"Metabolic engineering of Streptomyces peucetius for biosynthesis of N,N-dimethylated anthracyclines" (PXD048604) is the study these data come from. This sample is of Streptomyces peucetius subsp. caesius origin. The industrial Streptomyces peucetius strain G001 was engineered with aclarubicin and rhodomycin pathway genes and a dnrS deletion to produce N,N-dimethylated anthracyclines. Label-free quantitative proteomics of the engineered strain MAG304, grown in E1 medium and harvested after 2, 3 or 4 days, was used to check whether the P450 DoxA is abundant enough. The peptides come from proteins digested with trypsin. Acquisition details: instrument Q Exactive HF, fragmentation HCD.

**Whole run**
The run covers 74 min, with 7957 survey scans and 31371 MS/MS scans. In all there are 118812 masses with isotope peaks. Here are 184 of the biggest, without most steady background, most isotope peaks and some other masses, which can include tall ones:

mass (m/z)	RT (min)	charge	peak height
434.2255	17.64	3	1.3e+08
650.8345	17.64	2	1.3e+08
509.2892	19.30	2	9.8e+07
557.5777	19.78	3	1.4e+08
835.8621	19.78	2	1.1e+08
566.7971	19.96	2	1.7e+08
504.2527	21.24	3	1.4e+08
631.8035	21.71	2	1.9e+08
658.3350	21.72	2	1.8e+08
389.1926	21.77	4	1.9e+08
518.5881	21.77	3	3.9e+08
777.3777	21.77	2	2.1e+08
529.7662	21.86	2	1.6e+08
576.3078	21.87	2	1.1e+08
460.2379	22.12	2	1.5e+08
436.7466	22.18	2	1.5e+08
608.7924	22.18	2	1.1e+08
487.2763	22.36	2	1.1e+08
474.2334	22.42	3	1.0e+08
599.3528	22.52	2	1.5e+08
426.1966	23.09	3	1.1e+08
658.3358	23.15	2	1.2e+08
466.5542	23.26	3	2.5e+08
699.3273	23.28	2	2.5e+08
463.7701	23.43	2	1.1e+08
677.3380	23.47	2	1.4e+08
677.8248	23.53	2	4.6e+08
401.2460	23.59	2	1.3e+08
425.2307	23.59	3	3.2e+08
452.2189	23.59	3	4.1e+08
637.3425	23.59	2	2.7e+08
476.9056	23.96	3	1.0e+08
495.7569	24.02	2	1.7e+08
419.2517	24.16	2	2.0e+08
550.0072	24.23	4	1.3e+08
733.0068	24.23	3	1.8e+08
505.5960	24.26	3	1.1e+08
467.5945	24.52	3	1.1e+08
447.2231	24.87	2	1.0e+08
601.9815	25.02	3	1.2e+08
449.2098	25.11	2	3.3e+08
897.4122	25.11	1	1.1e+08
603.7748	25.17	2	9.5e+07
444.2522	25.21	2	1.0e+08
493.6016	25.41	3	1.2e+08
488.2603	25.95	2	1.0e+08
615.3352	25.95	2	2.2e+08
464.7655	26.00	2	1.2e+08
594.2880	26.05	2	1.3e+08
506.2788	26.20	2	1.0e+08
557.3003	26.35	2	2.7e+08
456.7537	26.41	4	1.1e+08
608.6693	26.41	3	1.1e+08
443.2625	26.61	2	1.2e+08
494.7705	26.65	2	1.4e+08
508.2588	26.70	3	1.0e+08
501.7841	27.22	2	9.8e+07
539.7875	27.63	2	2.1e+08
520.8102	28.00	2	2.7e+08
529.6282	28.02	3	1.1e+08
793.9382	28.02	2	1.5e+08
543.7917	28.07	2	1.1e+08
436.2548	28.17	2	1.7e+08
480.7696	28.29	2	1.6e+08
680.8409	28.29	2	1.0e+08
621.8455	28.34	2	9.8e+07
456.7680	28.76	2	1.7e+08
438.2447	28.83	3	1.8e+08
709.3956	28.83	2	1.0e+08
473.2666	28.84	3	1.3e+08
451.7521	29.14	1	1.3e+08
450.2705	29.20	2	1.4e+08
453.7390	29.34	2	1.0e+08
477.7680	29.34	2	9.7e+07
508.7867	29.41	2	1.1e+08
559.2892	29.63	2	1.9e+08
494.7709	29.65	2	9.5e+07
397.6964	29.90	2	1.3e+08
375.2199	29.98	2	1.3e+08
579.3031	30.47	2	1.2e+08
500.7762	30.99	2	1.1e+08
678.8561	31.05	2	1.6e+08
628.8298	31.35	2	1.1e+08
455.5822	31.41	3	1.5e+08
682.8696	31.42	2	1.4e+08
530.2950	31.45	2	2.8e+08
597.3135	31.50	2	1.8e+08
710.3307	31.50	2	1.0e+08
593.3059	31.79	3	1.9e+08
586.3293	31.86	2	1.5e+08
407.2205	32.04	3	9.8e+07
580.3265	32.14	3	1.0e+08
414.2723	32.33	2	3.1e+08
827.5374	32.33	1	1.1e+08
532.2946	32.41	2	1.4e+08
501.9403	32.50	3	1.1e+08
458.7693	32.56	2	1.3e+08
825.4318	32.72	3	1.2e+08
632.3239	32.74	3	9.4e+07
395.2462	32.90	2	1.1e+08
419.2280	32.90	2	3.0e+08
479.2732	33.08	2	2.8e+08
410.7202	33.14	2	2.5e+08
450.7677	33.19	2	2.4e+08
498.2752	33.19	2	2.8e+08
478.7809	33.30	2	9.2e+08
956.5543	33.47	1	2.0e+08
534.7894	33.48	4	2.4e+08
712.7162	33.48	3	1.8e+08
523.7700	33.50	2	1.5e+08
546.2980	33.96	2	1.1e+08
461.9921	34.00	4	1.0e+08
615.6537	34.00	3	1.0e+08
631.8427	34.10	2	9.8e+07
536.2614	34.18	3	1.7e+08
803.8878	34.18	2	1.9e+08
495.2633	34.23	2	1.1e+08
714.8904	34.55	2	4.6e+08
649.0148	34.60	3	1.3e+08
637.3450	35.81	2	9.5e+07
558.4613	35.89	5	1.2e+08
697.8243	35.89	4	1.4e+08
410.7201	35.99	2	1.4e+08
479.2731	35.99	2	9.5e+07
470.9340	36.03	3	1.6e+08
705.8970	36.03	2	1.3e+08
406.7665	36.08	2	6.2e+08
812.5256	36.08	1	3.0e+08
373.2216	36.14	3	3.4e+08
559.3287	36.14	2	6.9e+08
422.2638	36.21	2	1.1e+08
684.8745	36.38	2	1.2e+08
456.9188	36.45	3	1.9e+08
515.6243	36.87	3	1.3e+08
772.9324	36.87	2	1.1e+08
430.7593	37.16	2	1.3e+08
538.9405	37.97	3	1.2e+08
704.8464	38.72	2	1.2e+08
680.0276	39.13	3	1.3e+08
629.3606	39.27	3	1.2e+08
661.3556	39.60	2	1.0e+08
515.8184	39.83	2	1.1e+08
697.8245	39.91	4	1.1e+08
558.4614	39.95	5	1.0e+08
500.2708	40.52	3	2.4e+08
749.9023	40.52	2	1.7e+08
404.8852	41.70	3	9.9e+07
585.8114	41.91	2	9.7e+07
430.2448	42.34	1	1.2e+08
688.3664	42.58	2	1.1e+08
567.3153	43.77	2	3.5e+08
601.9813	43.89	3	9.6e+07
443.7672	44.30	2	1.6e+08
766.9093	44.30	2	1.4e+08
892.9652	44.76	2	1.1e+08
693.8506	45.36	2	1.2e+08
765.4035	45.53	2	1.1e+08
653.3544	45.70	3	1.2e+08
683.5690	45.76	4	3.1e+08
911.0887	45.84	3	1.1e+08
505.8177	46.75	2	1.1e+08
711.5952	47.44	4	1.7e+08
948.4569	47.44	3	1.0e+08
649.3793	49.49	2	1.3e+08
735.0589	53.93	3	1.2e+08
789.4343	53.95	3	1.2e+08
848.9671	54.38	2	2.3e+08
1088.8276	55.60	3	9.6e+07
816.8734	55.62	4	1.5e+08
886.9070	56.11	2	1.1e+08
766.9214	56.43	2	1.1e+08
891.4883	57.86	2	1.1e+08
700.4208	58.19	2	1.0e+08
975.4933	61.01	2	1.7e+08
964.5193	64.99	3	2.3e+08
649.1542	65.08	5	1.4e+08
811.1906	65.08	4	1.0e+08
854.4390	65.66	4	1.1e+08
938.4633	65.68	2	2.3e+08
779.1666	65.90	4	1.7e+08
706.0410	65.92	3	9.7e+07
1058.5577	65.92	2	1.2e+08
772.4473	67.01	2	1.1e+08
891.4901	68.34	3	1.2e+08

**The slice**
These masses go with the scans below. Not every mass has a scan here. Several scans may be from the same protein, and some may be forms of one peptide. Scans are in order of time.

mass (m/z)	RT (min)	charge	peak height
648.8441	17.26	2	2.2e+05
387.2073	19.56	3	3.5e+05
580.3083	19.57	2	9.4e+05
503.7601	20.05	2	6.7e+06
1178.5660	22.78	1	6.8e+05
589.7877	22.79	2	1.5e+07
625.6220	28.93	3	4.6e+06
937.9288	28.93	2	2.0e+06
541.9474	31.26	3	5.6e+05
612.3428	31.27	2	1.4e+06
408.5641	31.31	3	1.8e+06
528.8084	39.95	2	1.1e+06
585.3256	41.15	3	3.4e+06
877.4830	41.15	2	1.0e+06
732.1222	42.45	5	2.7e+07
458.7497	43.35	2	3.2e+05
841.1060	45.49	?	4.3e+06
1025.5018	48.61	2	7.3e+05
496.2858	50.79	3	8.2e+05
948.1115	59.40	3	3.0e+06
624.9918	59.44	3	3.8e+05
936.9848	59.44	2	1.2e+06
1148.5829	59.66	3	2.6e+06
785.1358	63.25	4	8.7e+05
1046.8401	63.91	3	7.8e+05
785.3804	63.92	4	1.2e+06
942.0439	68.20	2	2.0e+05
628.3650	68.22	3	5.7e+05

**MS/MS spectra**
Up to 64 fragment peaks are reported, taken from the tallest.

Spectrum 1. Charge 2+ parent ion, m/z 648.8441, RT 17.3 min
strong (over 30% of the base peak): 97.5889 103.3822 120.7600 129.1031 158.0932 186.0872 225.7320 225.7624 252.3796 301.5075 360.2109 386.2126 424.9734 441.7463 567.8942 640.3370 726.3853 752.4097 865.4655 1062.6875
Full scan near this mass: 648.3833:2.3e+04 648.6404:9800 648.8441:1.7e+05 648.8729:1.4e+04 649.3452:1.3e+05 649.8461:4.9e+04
Proposed peptides: unassigned

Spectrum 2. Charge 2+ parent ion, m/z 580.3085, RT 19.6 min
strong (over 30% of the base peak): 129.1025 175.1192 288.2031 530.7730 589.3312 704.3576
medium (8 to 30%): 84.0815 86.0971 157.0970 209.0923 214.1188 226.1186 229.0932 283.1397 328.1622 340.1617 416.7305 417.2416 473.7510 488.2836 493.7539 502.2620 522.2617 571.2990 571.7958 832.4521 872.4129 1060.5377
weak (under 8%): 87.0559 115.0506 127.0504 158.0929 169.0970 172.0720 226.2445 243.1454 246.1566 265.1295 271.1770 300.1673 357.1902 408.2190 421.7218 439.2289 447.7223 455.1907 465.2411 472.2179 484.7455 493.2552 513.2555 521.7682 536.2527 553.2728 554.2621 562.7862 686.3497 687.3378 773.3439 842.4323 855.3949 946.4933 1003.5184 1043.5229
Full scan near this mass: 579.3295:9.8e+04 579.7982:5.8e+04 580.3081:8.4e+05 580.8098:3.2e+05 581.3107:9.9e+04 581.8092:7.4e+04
Proposed peptides: {"VGGNKDTAEIR": "secure"}
Peaks accounted for:
mz,ion
84.08,imm. K-17
86.10,imm. L/I
87.06,imm. N
115.05,int GG
129.10,a2
157.10,b2
158.09,y1-17
172.07,int GN
175.12,y1
214.12,b3
229.09,int GGN
243.15,int NK
271.18,y2-17
288.20,y2
300.17,a4
328.16,b4
357.19,int GGNK
408.22,y7-17^2
416.73,y7^2
417.24,y3
439.23,b5-17
465.24,y8-17^2
473.75,y8^2
488.28,y4
493.26,b10^2
493.75,y9-17^2
502.26,y9^2
521.77,y10-18^2
522.26,y10-17^2
530.77,y10^2
553.27,b6-18
554.26,b6-17
571.30,parent-18^2
571.80,parent-17^2
589.33,y5
686.35,y6-18
687.34,y6-17
704.36,y6
832.45,y7
872.41,b9
946.49,y8
1003.52,y9
1060.54,y10

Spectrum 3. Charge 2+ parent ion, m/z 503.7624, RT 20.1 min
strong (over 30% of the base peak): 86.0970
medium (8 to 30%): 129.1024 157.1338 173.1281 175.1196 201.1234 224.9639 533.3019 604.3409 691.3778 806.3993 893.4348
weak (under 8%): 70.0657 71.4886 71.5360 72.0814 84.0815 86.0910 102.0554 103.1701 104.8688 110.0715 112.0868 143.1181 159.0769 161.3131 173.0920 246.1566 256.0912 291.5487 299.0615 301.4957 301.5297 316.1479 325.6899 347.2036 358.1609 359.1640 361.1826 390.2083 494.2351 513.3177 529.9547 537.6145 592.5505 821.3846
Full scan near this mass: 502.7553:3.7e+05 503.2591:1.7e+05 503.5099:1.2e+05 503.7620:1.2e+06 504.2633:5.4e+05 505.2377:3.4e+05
Proposed peptides: {"ISDSASVTAR": "secure"}
Peaks accounted for:
mz,ion
72.08,imm. V
86.10,imm. L/I
112.09,imm. R-17
159.08,int SA
173.09,int TA
173.13,a2
175.12,y1
201.12,b2
246.16,y2
316.15,b3
347.20,y3
533.30,y5
604.34,y6
691.38,y7
806.40,y8
893.43,y9

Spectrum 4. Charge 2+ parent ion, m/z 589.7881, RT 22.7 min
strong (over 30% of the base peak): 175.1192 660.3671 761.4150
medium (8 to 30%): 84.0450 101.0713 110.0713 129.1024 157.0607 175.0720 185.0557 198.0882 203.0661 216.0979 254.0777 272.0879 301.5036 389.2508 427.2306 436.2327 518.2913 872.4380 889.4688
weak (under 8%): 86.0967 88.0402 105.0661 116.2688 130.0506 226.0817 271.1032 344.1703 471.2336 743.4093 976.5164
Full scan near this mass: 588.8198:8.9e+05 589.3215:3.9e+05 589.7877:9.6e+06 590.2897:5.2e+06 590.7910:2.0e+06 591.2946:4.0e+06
Proposed peptides: {"DSSQTAAETLR": "secure"}
Peaks accounted for:
mz,ion
84.05,imm. E-18
86.10,imm. L/I
88.04,a1
101.07,imm. Q
175.07,a2
175.12,y1
185.06,b2-18
198.09,int SQ-18
203.07,b2
216.10,int SQ
272.09,b3-18
389.25,y3
436.23,y8-18^2
518.29,y4
660.37,y6
743.41,y7-18
761.42,y7
889.47,y8

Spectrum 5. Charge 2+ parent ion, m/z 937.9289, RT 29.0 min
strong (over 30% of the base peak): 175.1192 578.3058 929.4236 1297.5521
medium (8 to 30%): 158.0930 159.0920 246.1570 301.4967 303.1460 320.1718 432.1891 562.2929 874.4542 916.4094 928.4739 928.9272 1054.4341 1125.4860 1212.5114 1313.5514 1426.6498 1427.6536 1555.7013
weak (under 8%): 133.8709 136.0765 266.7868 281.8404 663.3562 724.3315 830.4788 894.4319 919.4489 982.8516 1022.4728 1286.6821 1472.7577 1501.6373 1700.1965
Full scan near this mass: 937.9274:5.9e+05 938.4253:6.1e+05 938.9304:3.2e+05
Proposed peptides: {"YRELTSASNC(cam)DGFQAR": "secure"}
Peaks accounted for:
mz,ion
136.08,imm. Y
158.09,y1-17
175.12,y1
246.16,y2
303.15,b2-17
320.17,b2
432.19,b3-17
562.29,b4
578.31,y5
663.36,b5
928.93,parent-18^2
929.42,parent-17^2
1022.47,b9
1054.43,y9
1125.49,y10
1212.51,y11
1297.55,b11
1313.55,y12
1426.65,y13
1427.65,y13 M+1
1501.64,b13
1555.70,y14

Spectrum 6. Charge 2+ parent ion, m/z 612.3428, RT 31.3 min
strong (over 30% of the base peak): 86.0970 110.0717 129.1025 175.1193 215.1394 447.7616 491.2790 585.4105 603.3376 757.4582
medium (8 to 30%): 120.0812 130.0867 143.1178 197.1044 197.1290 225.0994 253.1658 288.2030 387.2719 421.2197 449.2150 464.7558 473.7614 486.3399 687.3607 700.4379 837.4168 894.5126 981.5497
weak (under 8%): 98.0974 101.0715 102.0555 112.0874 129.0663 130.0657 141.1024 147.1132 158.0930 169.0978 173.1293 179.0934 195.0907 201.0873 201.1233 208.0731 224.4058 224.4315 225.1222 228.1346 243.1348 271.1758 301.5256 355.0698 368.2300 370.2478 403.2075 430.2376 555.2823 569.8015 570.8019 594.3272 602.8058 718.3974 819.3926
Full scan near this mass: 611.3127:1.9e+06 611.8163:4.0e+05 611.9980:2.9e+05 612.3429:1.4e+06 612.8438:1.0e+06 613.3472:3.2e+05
Proposed peptides: {"EISHGDVVVIR": "secure"}
Peaks accounted for:
mz,ion
86.10,imm. L/I
102.06,a1
110.07,imm. H
112.09,imm. R-17
158.09,y1-17
173.13,int IS-28
175.12,y1
197.10,int SH-28
201.12,int IS
215.14,a2
225.10,int SH
225.12,b2-18
243.13,b2
271.18,y2-17
288.20,y2
370.25,y3-17
387.27,y3
447.76,y8^2
449.22,b4-18
486.34,y4
491.28,y9^2
585.41,y5
603.34,parent-18^2
700.44,y6
757.46,y7
819.39,b8-18
837.42,b8
894.51,y8
981.55,y9

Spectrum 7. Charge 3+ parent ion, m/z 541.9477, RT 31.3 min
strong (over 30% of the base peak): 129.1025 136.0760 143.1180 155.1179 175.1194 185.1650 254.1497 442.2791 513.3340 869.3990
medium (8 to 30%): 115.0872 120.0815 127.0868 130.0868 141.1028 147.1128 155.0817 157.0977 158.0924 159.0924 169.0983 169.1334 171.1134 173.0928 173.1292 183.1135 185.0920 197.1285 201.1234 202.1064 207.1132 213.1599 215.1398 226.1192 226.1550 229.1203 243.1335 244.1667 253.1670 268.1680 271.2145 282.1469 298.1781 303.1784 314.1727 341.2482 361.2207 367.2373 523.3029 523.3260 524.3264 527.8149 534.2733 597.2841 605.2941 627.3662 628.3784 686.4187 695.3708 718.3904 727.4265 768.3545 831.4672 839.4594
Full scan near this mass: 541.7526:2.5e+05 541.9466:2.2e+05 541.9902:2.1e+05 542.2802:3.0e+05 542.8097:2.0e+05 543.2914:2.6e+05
Proposed peptides: {"YAYRVDQTNAPGLR": "probable"}
Peaks accounted for:
mz,ion
136.08,imm. Y
158.09,y1-17
175.12,y1
207.11,a2
226.12,int APG
268.17,int PGL
442.28,y4
534.27,int YRVD
627.37,y6
695.37,y12^2
768.35,b6

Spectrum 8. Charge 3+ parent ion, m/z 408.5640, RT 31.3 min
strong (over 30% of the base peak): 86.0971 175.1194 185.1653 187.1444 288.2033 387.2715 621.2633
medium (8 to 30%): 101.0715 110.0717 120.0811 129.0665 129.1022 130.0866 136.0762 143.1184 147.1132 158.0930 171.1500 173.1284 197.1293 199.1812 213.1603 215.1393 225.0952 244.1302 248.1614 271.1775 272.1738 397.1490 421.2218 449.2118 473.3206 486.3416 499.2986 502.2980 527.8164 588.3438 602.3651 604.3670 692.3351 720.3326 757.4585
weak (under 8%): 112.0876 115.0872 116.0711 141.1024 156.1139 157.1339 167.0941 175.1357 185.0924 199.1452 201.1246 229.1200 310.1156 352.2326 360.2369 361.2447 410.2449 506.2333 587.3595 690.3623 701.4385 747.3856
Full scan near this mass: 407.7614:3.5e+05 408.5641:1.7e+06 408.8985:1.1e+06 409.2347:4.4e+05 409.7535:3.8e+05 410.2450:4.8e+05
The same neutral mass as scan 6, in a different charge state and at about the same time. Shared peaks include scan 6's y1, y2, y3, y4 and y7.
Proposed peptides: {"EISHGDVVVIR": "secure"}
Peaks accounted for:
mz,ion
86.10,imm. L/I
110.07,imm. H
112.09,imm. R-17
158.09,y1-17
171.15,int VV-28
173.13,int IS-28
175.12,y1
185.17,int VI-28
199.15,int VV
201.12,int IS
213.16,int VI
215.14,a2
271.18,y2-17
288.20,y2
310.12,int HGD
387.27,y3
397.15,int SHGD
449.21,b4-18
486.34,y4
506.23,b5-18
621.26,b6-18
720.33,b7-18
757.46,y7

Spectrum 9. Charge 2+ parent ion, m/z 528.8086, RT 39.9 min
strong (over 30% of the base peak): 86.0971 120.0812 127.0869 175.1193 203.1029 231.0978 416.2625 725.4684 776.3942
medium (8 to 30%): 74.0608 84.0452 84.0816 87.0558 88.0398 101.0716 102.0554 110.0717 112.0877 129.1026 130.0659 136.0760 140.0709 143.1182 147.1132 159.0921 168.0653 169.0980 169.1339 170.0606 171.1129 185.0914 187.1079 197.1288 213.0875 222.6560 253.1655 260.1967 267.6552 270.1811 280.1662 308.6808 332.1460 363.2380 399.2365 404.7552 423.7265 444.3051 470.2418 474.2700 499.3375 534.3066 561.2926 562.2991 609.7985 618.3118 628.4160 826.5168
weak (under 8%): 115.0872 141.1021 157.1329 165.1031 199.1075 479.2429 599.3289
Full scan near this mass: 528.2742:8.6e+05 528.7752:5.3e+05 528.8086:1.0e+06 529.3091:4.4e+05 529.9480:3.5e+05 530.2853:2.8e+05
Proposed peptides: {"TETPVLGLAR": "secure"}
Peaks accounted for:
mz,ion
74.06,a1
84.05,imm. E-18
86.10,imm. L/I
102.06,imm. E
112.09,imm. R-17
143.12,int LG-28
169.13,int PV-28
171.11,int LG
175.12,y1
197.13,int PV
199.11,int TP
203.10,a2
213.09,b2-18
231.10,b2
270.18,int VLG
332.15,b3
363.24,y7^2
399.24,y4-17
404.76,y8-18^2
416.26,y4
628.42,y6
725.47,y7
826.52,y8

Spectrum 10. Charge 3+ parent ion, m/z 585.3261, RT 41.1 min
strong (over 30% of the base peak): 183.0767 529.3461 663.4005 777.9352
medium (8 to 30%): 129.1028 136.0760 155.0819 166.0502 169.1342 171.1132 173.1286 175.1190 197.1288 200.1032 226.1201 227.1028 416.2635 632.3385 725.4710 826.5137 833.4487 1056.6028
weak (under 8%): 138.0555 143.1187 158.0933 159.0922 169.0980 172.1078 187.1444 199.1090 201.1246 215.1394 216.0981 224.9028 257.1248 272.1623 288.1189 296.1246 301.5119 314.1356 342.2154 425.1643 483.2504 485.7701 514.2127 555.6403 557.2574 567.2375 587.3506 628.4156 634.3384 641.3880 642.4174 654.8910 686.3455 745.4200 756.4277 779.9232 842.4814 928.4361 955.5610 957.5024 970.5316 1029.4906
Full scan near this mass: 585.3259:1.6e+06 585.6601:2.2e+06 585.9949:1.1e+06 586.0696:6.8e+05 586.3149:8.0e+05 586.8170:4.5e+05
Compared with scan 9, this peptide measures about 697.35 Da heavier. The peaks in common include scan 9's y1, y4, y6, y7 and y8. Moved by the same mass: scan 9's b3 to 1029.49 (b10 here).
Proposed peptides: {"AQGGDIRTETPVLGLAR": "secure"}
Peaks accounted for:
mz,ion
143.12,int LG-28
158.09,y1-17
169.13,int PV-28
171.11,int LG
172.11,a2
175.12,y1
183.08,b2-17
197.13,int PV
199.11,int TP
200.10,b2
257.12,b3
342.22,y3-17
416.26,y4
529.35,y5
628.42,y6
654.89,y12-17^2
663.40,y12^2
725.47,y7
777.94,y15^2
826.51,y8
833.45,y16-17^2
955.56,y9
1029.49,b10
1056.60,y10

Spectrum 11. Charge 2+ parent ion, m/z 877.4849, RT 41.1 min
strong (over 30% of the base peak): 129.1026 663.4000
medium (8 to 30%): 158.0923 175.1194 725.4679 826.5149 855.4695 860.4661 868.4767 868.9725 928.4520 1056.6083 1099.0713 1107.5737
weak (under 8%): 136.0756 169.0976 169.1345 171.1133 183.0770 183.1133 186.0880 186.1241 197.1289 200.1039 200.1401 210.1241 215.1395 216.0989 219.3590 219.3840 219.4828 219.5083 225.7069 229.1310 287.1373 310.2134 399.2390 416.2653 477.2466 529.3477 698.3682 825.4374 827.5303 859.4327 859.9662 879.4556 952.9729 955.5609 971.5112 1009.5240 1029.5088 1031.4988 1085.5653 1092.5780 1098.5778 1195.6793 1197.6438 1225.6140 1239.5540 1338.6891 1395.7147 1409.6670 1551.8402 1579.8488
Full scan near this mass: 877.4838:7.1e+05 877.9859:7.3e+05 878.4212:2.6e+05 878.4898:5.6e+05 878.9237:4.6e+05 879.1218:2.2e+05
Same neutral mass as scan 10, at another charge and at about the same time. Recurring here: that scan's y1, y4, y5, y7, y8, y9, y10 and y12^2.
Proposed peptides: {"AQGGDIRTETPVLGLAR": "secure"}
Peaks accounted for:
mz,ion
158.09,y1-17
169.13,int PV-28
171.11,int LG
175.12,y1
183.08,b2-17
186.09,int QG
197.13,int PV
200.10,b2
229.13,a3
310.21,int PVL
399.24,y4-17
416.27,y4
529.35,y5
663.40,y12^2
698.37,b7
725.47,y7
826.51,y8
868.48,parent-18^2
868.97,parent-17^2
928.45,b9
955.56,y9
1029.51,b10
1056.61,y10
1195.68,y11-17
1225.61,b12
1395.71,b14
1579.85,b16

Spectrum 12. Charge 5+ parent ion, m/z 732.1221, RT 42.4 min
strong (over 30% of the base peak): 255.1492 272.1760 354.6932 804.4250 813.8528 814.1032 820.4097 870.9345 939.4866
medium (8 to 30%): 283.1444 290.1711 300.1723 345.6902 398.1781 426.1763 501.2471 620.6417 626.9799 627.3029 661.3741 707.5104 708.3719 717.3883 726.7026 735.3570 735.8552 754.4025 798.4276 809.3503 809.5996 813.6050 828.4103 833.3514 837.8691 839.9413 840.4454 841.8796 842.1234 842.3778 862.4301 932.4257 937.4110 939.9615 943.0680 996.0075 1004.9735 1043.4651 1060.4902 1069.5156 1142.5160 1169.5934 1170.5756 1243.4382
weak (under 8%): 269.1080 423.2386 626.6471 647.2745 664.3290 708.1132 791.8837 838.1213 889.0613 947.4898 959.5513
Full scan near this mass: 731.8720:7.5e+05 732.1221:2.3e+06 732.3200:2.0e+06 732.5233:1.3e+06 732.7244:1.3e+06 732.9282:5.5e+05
Proposed peptides: unknown

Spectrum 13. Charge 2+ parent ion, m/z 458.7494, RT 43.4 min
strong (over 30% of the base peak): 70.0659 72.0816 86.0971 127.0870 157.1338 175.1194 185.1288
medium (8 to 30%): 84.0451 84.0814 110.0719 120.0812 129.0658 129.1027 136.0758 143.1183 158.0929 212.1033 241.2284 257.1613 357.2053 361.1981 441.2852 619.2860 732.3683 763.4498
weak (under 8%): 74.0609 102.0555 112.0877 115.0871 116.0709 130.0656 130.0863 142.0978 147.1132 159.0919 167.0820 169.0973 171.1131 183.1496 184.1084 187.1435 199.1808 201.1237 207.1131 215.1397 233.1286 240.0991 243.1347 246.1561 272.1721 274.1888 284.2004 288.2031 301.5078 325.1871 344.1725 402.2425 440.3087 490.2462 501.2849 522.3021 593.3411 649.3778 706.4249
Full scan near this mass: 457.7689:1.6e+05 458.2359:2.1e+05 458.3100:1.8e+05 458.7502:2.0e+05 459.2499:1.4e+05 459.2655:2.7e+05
Proposed peptides: {"ALLEEWR": "secure"}
Peaks accounted for:
mz,ion
84.05,imm. E-18
86.10,imm. L/I
102.06,imm. E
112.09,imm. R-17
157.13,a2
158.09,y1-17
159.09,imm. W
175.12,y1
185.13,b2
344.17,y2-17
361.20,y2
490.25,y3
619.29,y4
732.37,y5

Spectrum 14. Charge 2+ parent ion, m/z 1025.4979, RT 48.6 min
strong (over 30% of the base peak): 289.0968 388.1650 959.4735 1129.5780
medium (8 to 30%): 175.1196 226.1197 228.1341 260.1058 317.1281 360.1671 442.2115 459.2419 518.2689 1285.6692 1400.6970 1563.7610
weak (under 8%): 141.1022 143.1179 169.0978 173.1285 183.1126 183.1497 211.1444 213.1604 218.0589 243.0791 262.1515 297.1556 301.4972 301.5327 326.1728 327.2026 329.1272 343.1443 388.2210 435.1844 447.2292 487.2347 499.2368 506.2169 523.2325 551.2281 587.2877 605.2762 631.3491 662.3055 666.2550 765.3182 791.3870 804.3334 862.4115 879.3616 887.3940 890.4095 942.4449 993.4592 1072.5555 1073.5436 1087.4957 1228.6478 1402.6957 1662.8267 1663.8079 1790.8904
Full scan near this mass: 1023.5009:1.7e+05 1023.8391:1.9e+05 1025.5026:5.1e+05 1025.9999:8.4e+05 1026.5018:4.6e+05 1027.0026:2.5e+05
Proposed peptides: {"VC(cam)GAVYDGVGIPAC(cam)IASGQR": "secure"}
Peaks accounted for:
mz,ion
141.10,int PA-28
169.10,int PA
175.12,y1
183.15,int IP-28
211.14,int IP
218.06,int C(cam)G
228.13,int GAV
260.11,b2
289.10,int C(cam)GA
317.13,b3
327.20,int GVGI
329.13,int PAC(cam)
388.17,b4
435.18,int VYDG
442.21,int IPAC(cam)
447.23,y4
459.24,a5
487.23,b5
518.27,y5
631.35,y6
765.32,b7
791.39,y7
804.33,b8-18
862.41,y8
942.44,y9-17
959.47,y9
1072.56,y10
1129.58,y11
1228.65,y12
1285.67,y13
1400.70,y14
1563.76,y15
1662.83,y16
1790.89,y18

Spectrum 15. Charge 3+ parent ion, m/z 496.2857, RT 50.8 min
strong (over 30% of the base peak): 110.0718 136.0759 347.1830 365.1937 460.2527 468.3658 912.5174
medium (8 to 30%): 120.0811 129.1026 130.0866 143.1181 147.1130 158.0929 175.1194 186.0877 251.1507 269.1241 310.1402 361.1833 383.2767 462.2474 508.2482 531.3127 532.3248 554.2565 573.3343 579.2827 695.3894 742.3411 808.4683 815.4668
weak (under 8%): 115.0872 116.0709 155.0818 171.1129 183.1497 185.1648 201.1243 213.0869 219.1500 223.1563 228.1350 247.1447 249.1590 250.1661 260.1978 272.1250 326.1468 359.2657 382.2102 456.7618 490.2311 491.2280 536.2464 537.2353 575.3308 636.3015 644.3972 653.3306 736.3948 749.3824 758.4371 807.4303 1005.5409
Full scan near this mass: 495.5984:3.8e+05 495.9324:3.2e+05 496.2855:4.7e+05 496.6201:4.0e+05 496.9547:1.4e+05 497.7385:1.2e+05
Proposed peptides: {"HLNPLPGNLGDVLK": "secure"}
Peaks accounted for:
mz,ion
110.07,imm. H
129.10,y1-18
130.09,y1-17
143.12,int LG-28
147.11,y1
155.08,int PG
171.11,int LG
223.16,a2
228.14,int LN
251.15,b2
260.20,y2
269.12,int PGN
272.13,int GDV
347.18,b3-18
359.27,y3
365.19,b3
382.21,int LPGN
456.76,y9^2
462.25,b4
531.31,y5
554.26,int PGNLGD
575.33,b5
644.40,y6
758.44,y7
815.47,y8
912.52,y9

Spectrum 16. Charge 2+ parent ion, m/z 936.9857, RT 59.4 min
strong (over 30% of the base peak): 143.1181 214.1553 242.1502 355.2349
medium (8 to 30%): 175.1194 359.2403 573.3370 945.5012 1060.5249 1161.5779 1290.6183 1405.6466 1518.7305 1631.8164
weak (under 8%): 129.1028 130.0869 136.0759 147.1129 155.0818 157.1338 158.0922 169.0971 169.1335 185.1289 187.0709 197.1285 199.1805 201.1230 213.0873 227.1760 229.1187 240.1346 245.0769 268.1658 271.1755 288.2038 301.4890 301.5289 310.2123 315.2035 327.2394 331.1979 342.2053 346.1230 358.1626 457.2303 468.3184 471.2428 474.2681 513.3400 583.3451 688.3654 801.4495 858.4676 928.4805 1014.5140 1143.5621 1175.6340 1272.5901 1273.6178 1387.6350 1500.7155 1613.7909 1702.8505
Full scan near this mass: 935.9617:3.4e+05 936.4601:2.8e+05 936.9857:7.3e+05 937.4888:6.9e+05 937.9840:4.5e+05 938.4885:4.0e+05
Proposed peptides: {"(cam)-LAILDETDSGLDVDALR": "uncertain", "(cam)-IAILDETDSGLDVDALR": "outside chance"}
I/L variants: identical fragment masses.
Fragments explained for the first candidate:
mz,ion
143.12,a1
157.13,int AI-28
158.09,y1-17
175.12,y1
185.13,int AI
187.07,int DA
199.18,int IL-28
201.12,int LD-28
214.16,a2
227.18,int IL
229.12,int LD
242.15,b2
245.08,int DE
271.18,y2-17
288.20,y2
327.24,a3
342.21,int ILD
346.12,int DET
355.23,b3
358.16,int LDE
359.24,y3
468.32,b4
471.24,int ILDE
474.27,y4
573.34,y5
583.35,b5
688.37,y6
801.45,y7
858.47,y8
945.50,y9
1060.52,y10
1143.56,y11-18
1161.58,y11
1290.62,y12
1387.64,y13-18
1405.65,y13
1500.72,y14-18
1518.73,y14
1613.79,y15-18
1631.82,y15
1702.85,y16

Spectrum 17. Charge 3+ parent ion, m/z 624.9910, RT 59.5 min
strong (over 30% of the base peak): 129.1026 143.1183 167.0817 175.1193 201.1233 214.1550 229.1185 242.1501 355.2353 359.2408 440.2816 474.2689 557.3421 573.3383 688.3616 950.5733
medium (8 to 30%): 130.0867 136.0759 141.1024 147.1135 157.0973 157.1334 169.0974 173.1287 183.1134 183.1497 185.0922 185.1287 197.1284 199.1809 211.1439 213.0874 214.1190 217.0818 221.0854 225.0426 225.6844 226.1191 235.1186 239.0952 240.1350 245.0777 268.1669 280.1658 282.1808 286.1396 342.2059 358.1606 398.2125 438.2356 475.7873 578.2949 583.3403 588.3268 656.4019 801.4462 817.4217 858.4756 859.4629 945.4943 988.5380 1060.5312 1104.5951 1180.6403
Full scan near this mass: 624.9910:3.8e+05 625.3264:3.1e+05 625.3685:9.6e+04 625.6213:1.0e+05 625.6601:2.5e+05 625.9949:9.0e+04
Proposed peptides: {"(cam)-LAILDETDSGLDVDALR": "uncertain", "(cam)-IAILDETDSGLDVDALR": "outside chance"}
I/L variants: identical fragment masses.
Fragments explained for the first candidate:
mz,ion
143.12,a1
157.13,int AI-28
175.12,y1
185.13,int AI
201.12,int LD-28
214.16,a2
217.08,int TD
229.12,int LD
242.15,b2
245.08,int DE
286.14,int GLD
342.21,int ILD
355.24,b3
358.16,int LDE
359.24,y3
474.27,y4
573.34,y5
583.34,b5
688.36,y6
801.45,y7
858.48,y8
945.49,y9
1060.53,y10

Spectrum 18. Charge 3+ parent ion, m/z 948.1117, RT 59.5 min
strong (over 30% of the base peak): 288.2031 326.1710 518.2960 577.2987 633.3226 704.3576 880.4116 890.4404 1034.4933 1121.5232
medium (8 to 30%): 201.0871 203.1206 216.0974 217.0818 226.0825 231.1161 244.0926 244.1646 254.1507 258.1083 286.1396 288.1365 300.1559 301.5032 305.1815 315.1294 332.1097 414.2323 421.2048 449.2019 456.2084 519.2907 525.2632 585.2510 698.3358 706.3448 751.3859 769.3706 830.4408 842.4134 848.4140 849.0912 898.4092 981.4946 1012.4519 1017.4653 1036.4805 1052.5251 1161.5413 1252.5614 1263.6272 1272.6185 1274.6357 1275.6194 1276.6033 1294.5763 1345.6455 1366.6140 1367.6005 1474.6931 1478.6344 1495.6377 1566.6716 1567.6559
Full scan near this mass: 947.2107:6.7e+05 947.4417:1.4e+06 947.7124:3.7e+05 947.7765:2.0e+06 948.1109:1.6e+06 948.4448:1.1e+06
Proposed peptides: {"KN(deam)GLYPGVSDELAENMSSGWADTELR at M+2": "probable"}
Peaks accounted for:
mz,ion
201.09,int AE
216.10,int EN-28
217.08,int DT
226.08,int EN-18
244.09,int EN
254.15,int PGV
286.14,int N(deam)GL
288.20,y2
315.13,int AEN
332.11,int SDE
414.23,b4
449.20,int N(deam)GLY
456.21,int PGVSD
518.30,y4
577.30,b5
585.25,int PGVSDE
633.32,y5
704.36,y6
830.44,b8
890.44,y7
1017.47,y9-17
1034.49,y9
1121.52,y10
1161.54,b11
1252.56,y11
1274.64,b12
1345.65,b13
1366.61,y12
1474.69,b14
1478.63,y13-17
1495.64,y13
1566.67,y14

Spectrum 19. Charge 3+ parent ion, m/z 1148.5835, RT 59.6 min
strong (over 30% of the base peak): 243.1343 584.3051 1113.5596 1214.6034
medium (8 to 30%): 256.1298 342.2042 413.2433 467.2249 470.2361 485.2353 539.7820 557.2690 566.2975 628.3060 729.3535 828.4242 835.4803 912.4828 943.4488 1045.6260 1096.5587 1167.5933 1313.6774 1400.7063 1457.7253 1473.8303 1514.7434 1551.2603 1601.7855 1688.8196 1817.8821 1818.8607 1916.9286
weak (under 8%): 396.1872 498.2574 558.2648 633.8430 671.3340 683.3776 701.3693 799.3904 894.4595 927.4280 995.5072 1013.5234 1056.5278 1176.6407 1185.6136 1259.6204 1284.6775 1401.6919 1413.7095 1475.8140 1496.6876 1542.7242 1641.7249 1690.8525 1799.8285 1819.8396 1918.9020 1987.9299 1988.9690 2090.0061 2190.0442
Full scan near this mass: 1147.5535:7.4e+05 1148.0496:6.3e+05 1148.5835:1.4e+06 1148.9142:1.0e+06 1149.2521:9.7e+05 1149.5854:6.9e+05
Proposed peptides: unidentified

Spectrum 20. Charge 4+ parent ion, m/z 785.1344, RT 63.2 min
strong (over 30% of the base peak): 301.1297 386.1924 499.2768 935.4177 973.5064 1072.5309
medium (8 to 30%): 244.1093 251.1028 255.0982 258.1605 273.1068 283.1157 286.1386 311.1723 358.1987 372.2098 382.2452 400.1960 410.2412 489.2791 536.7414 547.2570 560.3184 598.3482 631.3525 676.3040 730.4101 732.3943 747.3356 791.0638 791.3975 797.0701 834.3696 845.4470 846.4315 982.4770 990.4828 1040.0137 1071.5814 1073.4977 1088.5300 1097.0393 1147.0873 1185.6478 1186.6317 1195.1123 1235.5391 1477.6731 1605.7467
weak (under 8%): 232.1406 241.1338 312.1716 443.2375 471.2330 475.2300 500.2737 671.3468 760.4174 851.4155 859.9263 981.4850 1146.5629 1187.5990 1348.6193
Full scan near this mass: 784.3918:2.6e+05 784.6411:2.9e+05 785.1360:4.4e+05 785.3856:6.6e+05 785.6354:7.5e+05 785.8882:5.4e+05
Proposed peptides: {"GGWVADYPVNVNFIKELYHTSAESNNGR": "secure"}
Peaks accounted for:
mz,ion
232.14,y2
244.11,int GW
283.12,b3-18
286.14,int VAD
301.13,b3
311.17,int PVN
400.20,b4
410.24,int PVNV
443.24,a5
471.23,b5
475.23,int NVNF
536.74,y10^2
547.26,y5
671.35,int PVNVNF
676.30,y6
747.34,y7
797.07,y21^3
834.37,y8
851.42,y22^3
859.93,y15^2
935.42,y9
981.49,y17-18^2
990.48,y17^2
1040.01,y18^2
1088.53,y19-17^2
1097.04,y19^2
1146.56,y20^2
1195.11,y21^2
1235.54,y11
1348.62,y12
1477.67,y13
1605.75,y14

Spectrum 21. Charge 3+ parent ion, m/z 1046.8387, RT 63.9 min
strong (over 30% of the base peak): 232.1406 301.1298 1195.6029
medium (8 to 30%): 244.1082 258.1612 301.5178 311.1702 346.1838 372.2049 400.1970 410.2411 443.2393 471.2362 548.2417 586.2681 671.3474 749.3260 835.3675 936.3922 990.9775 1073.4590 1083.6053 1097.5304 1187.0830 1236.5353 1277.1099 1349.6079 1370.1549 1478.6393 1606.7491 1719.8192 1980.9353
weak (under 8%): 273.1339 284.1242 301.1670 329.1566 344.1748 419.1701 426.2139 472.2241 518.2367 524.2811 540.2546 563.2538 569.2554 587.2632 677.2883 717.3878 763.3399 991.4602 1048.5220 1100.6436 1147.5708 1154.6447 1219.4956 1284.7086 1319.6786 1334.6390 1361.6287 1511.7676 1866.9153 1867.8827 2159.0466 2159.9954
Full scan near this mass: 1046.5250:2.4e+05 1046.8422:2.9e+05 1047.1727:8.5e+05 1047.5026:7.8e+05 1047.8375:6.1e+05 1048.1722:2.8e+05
Compared with scan 20, the neutral mass is about 0.99 Da heavier. Recurring here: scan 20's b3, b4, b5 and y2. Moved by the same mass: scan 20's y5 to 548.24, y6 to 677.29, y8 to 835.37, y9 to 936.39, y11 to 1236.54.
Proposed peptides: {"GGWVADYPVNVNFIKELYHTSAESNN(deam)GR": "favoured", "GGWVADYPVNVNFIKELYHTSAESN(deam)NGR": "outside chance"}
Same sequence; the site is what is uncertain.
Fragments explained for the first candidate:
mz,ion
232.14,y2
244.11,int GW
273.13,a3
301.13,b3
311.17,int PVN
329.16,y3-18
372.20,a4
400.20,b4
410.24,int PVNV
443.24,a5
471.24,b5
524.28,int PVNVN
548.24,y5
586.27,b6
671.35,int PVNVNF
677.29,y6
749.33,b7
835.37,y8
936.39,y9
990.98,y17^2
1073.46,y10
1097.53,y19^2
1187.08,b21-18^2
1195.60,y21^2
1219.50,y11-17
1236.54,y11
1277.11,y22^2
1334.64,y23^2
1349.61,y12
1361.63,y24-17^2
1370.15,y24^2
1478.64,y13
1606.75,y14
1719.82,y15
1866.92,y16
1980.94,y17

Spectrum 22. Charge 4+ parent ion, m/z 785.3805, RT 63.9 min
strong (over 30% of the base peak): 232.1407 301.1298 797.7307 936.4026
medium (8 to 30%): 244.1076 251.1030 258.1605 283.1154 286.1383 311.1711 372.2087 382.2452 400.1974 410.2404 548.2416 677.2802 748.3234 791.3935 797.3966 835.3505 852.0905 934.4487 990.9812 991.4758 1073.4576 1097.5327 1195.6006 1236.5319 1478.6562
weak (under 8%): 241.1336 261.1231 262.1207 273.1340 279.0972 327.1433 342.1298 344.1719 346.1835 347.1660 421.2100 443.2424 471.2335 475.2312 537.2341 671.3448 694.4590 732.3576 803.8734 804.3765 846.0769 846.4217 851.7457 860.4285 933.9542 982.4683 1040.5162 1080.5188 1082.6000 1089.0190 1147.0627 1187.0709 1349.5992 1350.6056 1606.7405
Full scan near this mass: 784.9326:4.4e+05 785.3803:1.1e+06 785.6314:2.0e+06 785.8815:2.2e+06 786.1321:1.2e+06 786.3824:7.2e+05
Relative to scan 20, the neutral mass is about 0.98 Da heavier. Shared peaks include that scan's b3, b4, b5 and y2. Shifted by that mass: that scan's y5 to 548.24, y6 to 677.28, y7 to 748.32, y8 to 835.35, y9 to 936.40.
Proposed peptides: {"GGWVADYPVNVNFIKELYHTSAESNN(deam)GR": "probable"}
Peaks accounted for:
mz,ion
232.14,y2
244.11,int GW
251.10,int DY-28
261.12,int YP
262.12,int NF
273.13,a3
279.10,int DY
283.12,b3-18
286.14,int VAD
301.13,b3
311.17,int PVN
347.17,y3
400.20,b4
410.24,int PVNV
443.24,a5
471.23,b5
475.23,int NVNF
537.23,y10^2
548.24,y5
677.28,y6
748.32,y7
797.40,y21^3
797.73,b21^3
803.87,y14^2
804.38,y14^2 M+1
835.35,y8
851.75,y22^3
860.43,y15^2
933.95,y16^2
934.45,y16^2 M+1
936.40,y9
982.47,y17-17^2
990.98,y17^2
991.48,y17^2 M+1
1040.52,y18^2
1073.46,y10
1089.02,y19-17^2
1097.53,y19^2
1147.06,y20^2
1187.07,b21-18^2
1195.60,y21^2
1236.53,y11
1349.60,y12
1350.61,y12 M+1
1478.66,y13
1606.74,y14

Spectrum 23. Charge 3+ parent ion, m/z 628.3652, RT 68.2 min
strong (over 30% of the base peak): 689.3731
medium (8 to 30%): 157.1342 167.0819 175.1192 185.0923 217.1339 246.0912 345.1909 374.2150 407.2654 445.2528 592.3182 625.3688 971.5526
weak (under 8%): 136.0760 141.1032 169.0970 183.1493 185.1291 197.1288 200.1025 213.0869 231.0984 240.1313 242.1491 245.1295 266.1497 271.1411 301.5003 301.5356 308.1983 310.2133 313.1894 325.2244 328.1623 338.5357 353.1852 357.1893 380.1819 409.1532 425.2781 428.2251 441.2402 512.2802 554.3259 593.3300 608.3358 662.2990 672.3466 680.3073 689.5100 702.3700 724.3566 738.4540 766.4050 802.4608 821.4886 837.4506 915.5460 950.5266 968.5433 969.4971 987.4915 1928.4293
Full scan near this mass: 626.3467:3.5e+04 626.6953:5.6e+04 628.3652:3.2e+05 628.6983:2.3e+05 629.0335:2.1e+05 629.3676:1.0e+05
Proposed peptides: {"ALAQQLLTELLPFAGAAR": "secure"}
Peaks accounted for:
mz,ion
157.13,a2
175.12,y1
185.13,b2
200.10,int AQ
213.09,int TE-18
217.13,int PF-28
231.10,int TE
242.15,int QL
245.13,int PF
271.14,int AGAA
313.19,int LAQ
328.16,int AQQ
345.19,y7^2
357.19,y4-17
374.22,y4
428.23,y5-17
445.25,y5
512.28,b5
592.32,y6
608.34,b6-17
625.37,b6
672.35,y7-17
689.37,y7
738.45,b7
802.46,y8
821.49,b8-18
915.55,y9
950.53,b9-18
968.54,b9

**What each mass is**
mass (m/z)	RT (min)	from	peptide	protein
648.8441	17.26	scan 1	unknown	-
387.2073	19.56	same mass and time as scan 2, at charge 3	VGGNKDTAEIR	-
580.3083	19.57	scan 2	VGGNKDTAEIR	-
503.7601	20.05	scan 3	ISDSASVTAR	-
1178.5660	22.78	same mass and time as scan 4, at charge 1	DSSQTAAETLR	-
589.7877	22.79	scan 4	DSSQTAAETLR	-
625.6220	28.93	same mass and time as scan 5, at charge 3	YRELTSASNC(cam)DGFQAR	-
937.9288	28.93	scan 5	YRELTSASNC(cam)DGFQAR	-
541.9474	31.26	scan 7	YAYRVDQTNAPGLR	SRPBCC family protein (A0ABY6I4A6)
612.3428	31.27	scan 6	EISHGDVVVIR	-
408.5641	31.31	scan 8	EISHGDVVVIR	-
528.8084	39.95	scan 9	TETPVLGLAR	hemG
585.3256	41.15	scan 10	AQGGDIRTETPVLGLAR	hemG
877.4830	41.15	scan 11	AQGGDIRTETPVLGLAR	hemG
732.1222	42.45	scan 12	unknown	-
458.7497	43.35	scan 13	ALLEEWR	SRPBCC family protein (A0ABY6I4A6)
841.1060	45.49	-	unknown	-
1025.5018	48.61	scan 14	VC(cam)GAVYDGVGIPAC(cam)IASGQR	hemG
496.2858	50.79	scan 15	HLNPLPGNLGDVLK	-
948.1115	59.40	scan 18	KN(deam)GLYPGVSDELAENMSSGWADTELR at M+2	-
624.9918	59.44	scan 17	(cam)-LAILDETDSGLDVDALR (uncertain)	-
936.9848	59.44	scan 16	(cam)-LAILDETDSGLDVDALR (I or L uncertain)	-
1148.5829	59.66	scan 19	unknown	-
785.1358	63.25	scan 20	GGWVADYPVNVNFIKELYHTSAESNNGR	-
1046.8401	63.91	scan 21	GGWVADYPVNVNFIKELYHTSAESNN(deam)GR (site uncertain)	-
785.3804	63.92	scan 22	GGWVADYPVNVNFIKELYHTSAESNN(deam)GR	-
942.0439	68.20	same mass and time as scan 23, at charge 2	ALAQQLLTELLPFAGAAR	-
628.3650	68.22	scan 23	ALAQQLLTELLPFAGAAR	-

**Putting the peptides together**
- Scans 7 and 13: 2 peptides of SRPBCC family protein (OGH68_04090, A0ABY6I4A6). These scans cover residues 86-106 of its 160 residues.
- Scans 9, 10, 11 and 14: 3 peptides of Coproporphyrinogen III oxidase (hemG, A0ABY6IGT2). These scans cover residues 239-255 and 436-455 of its 476 residues.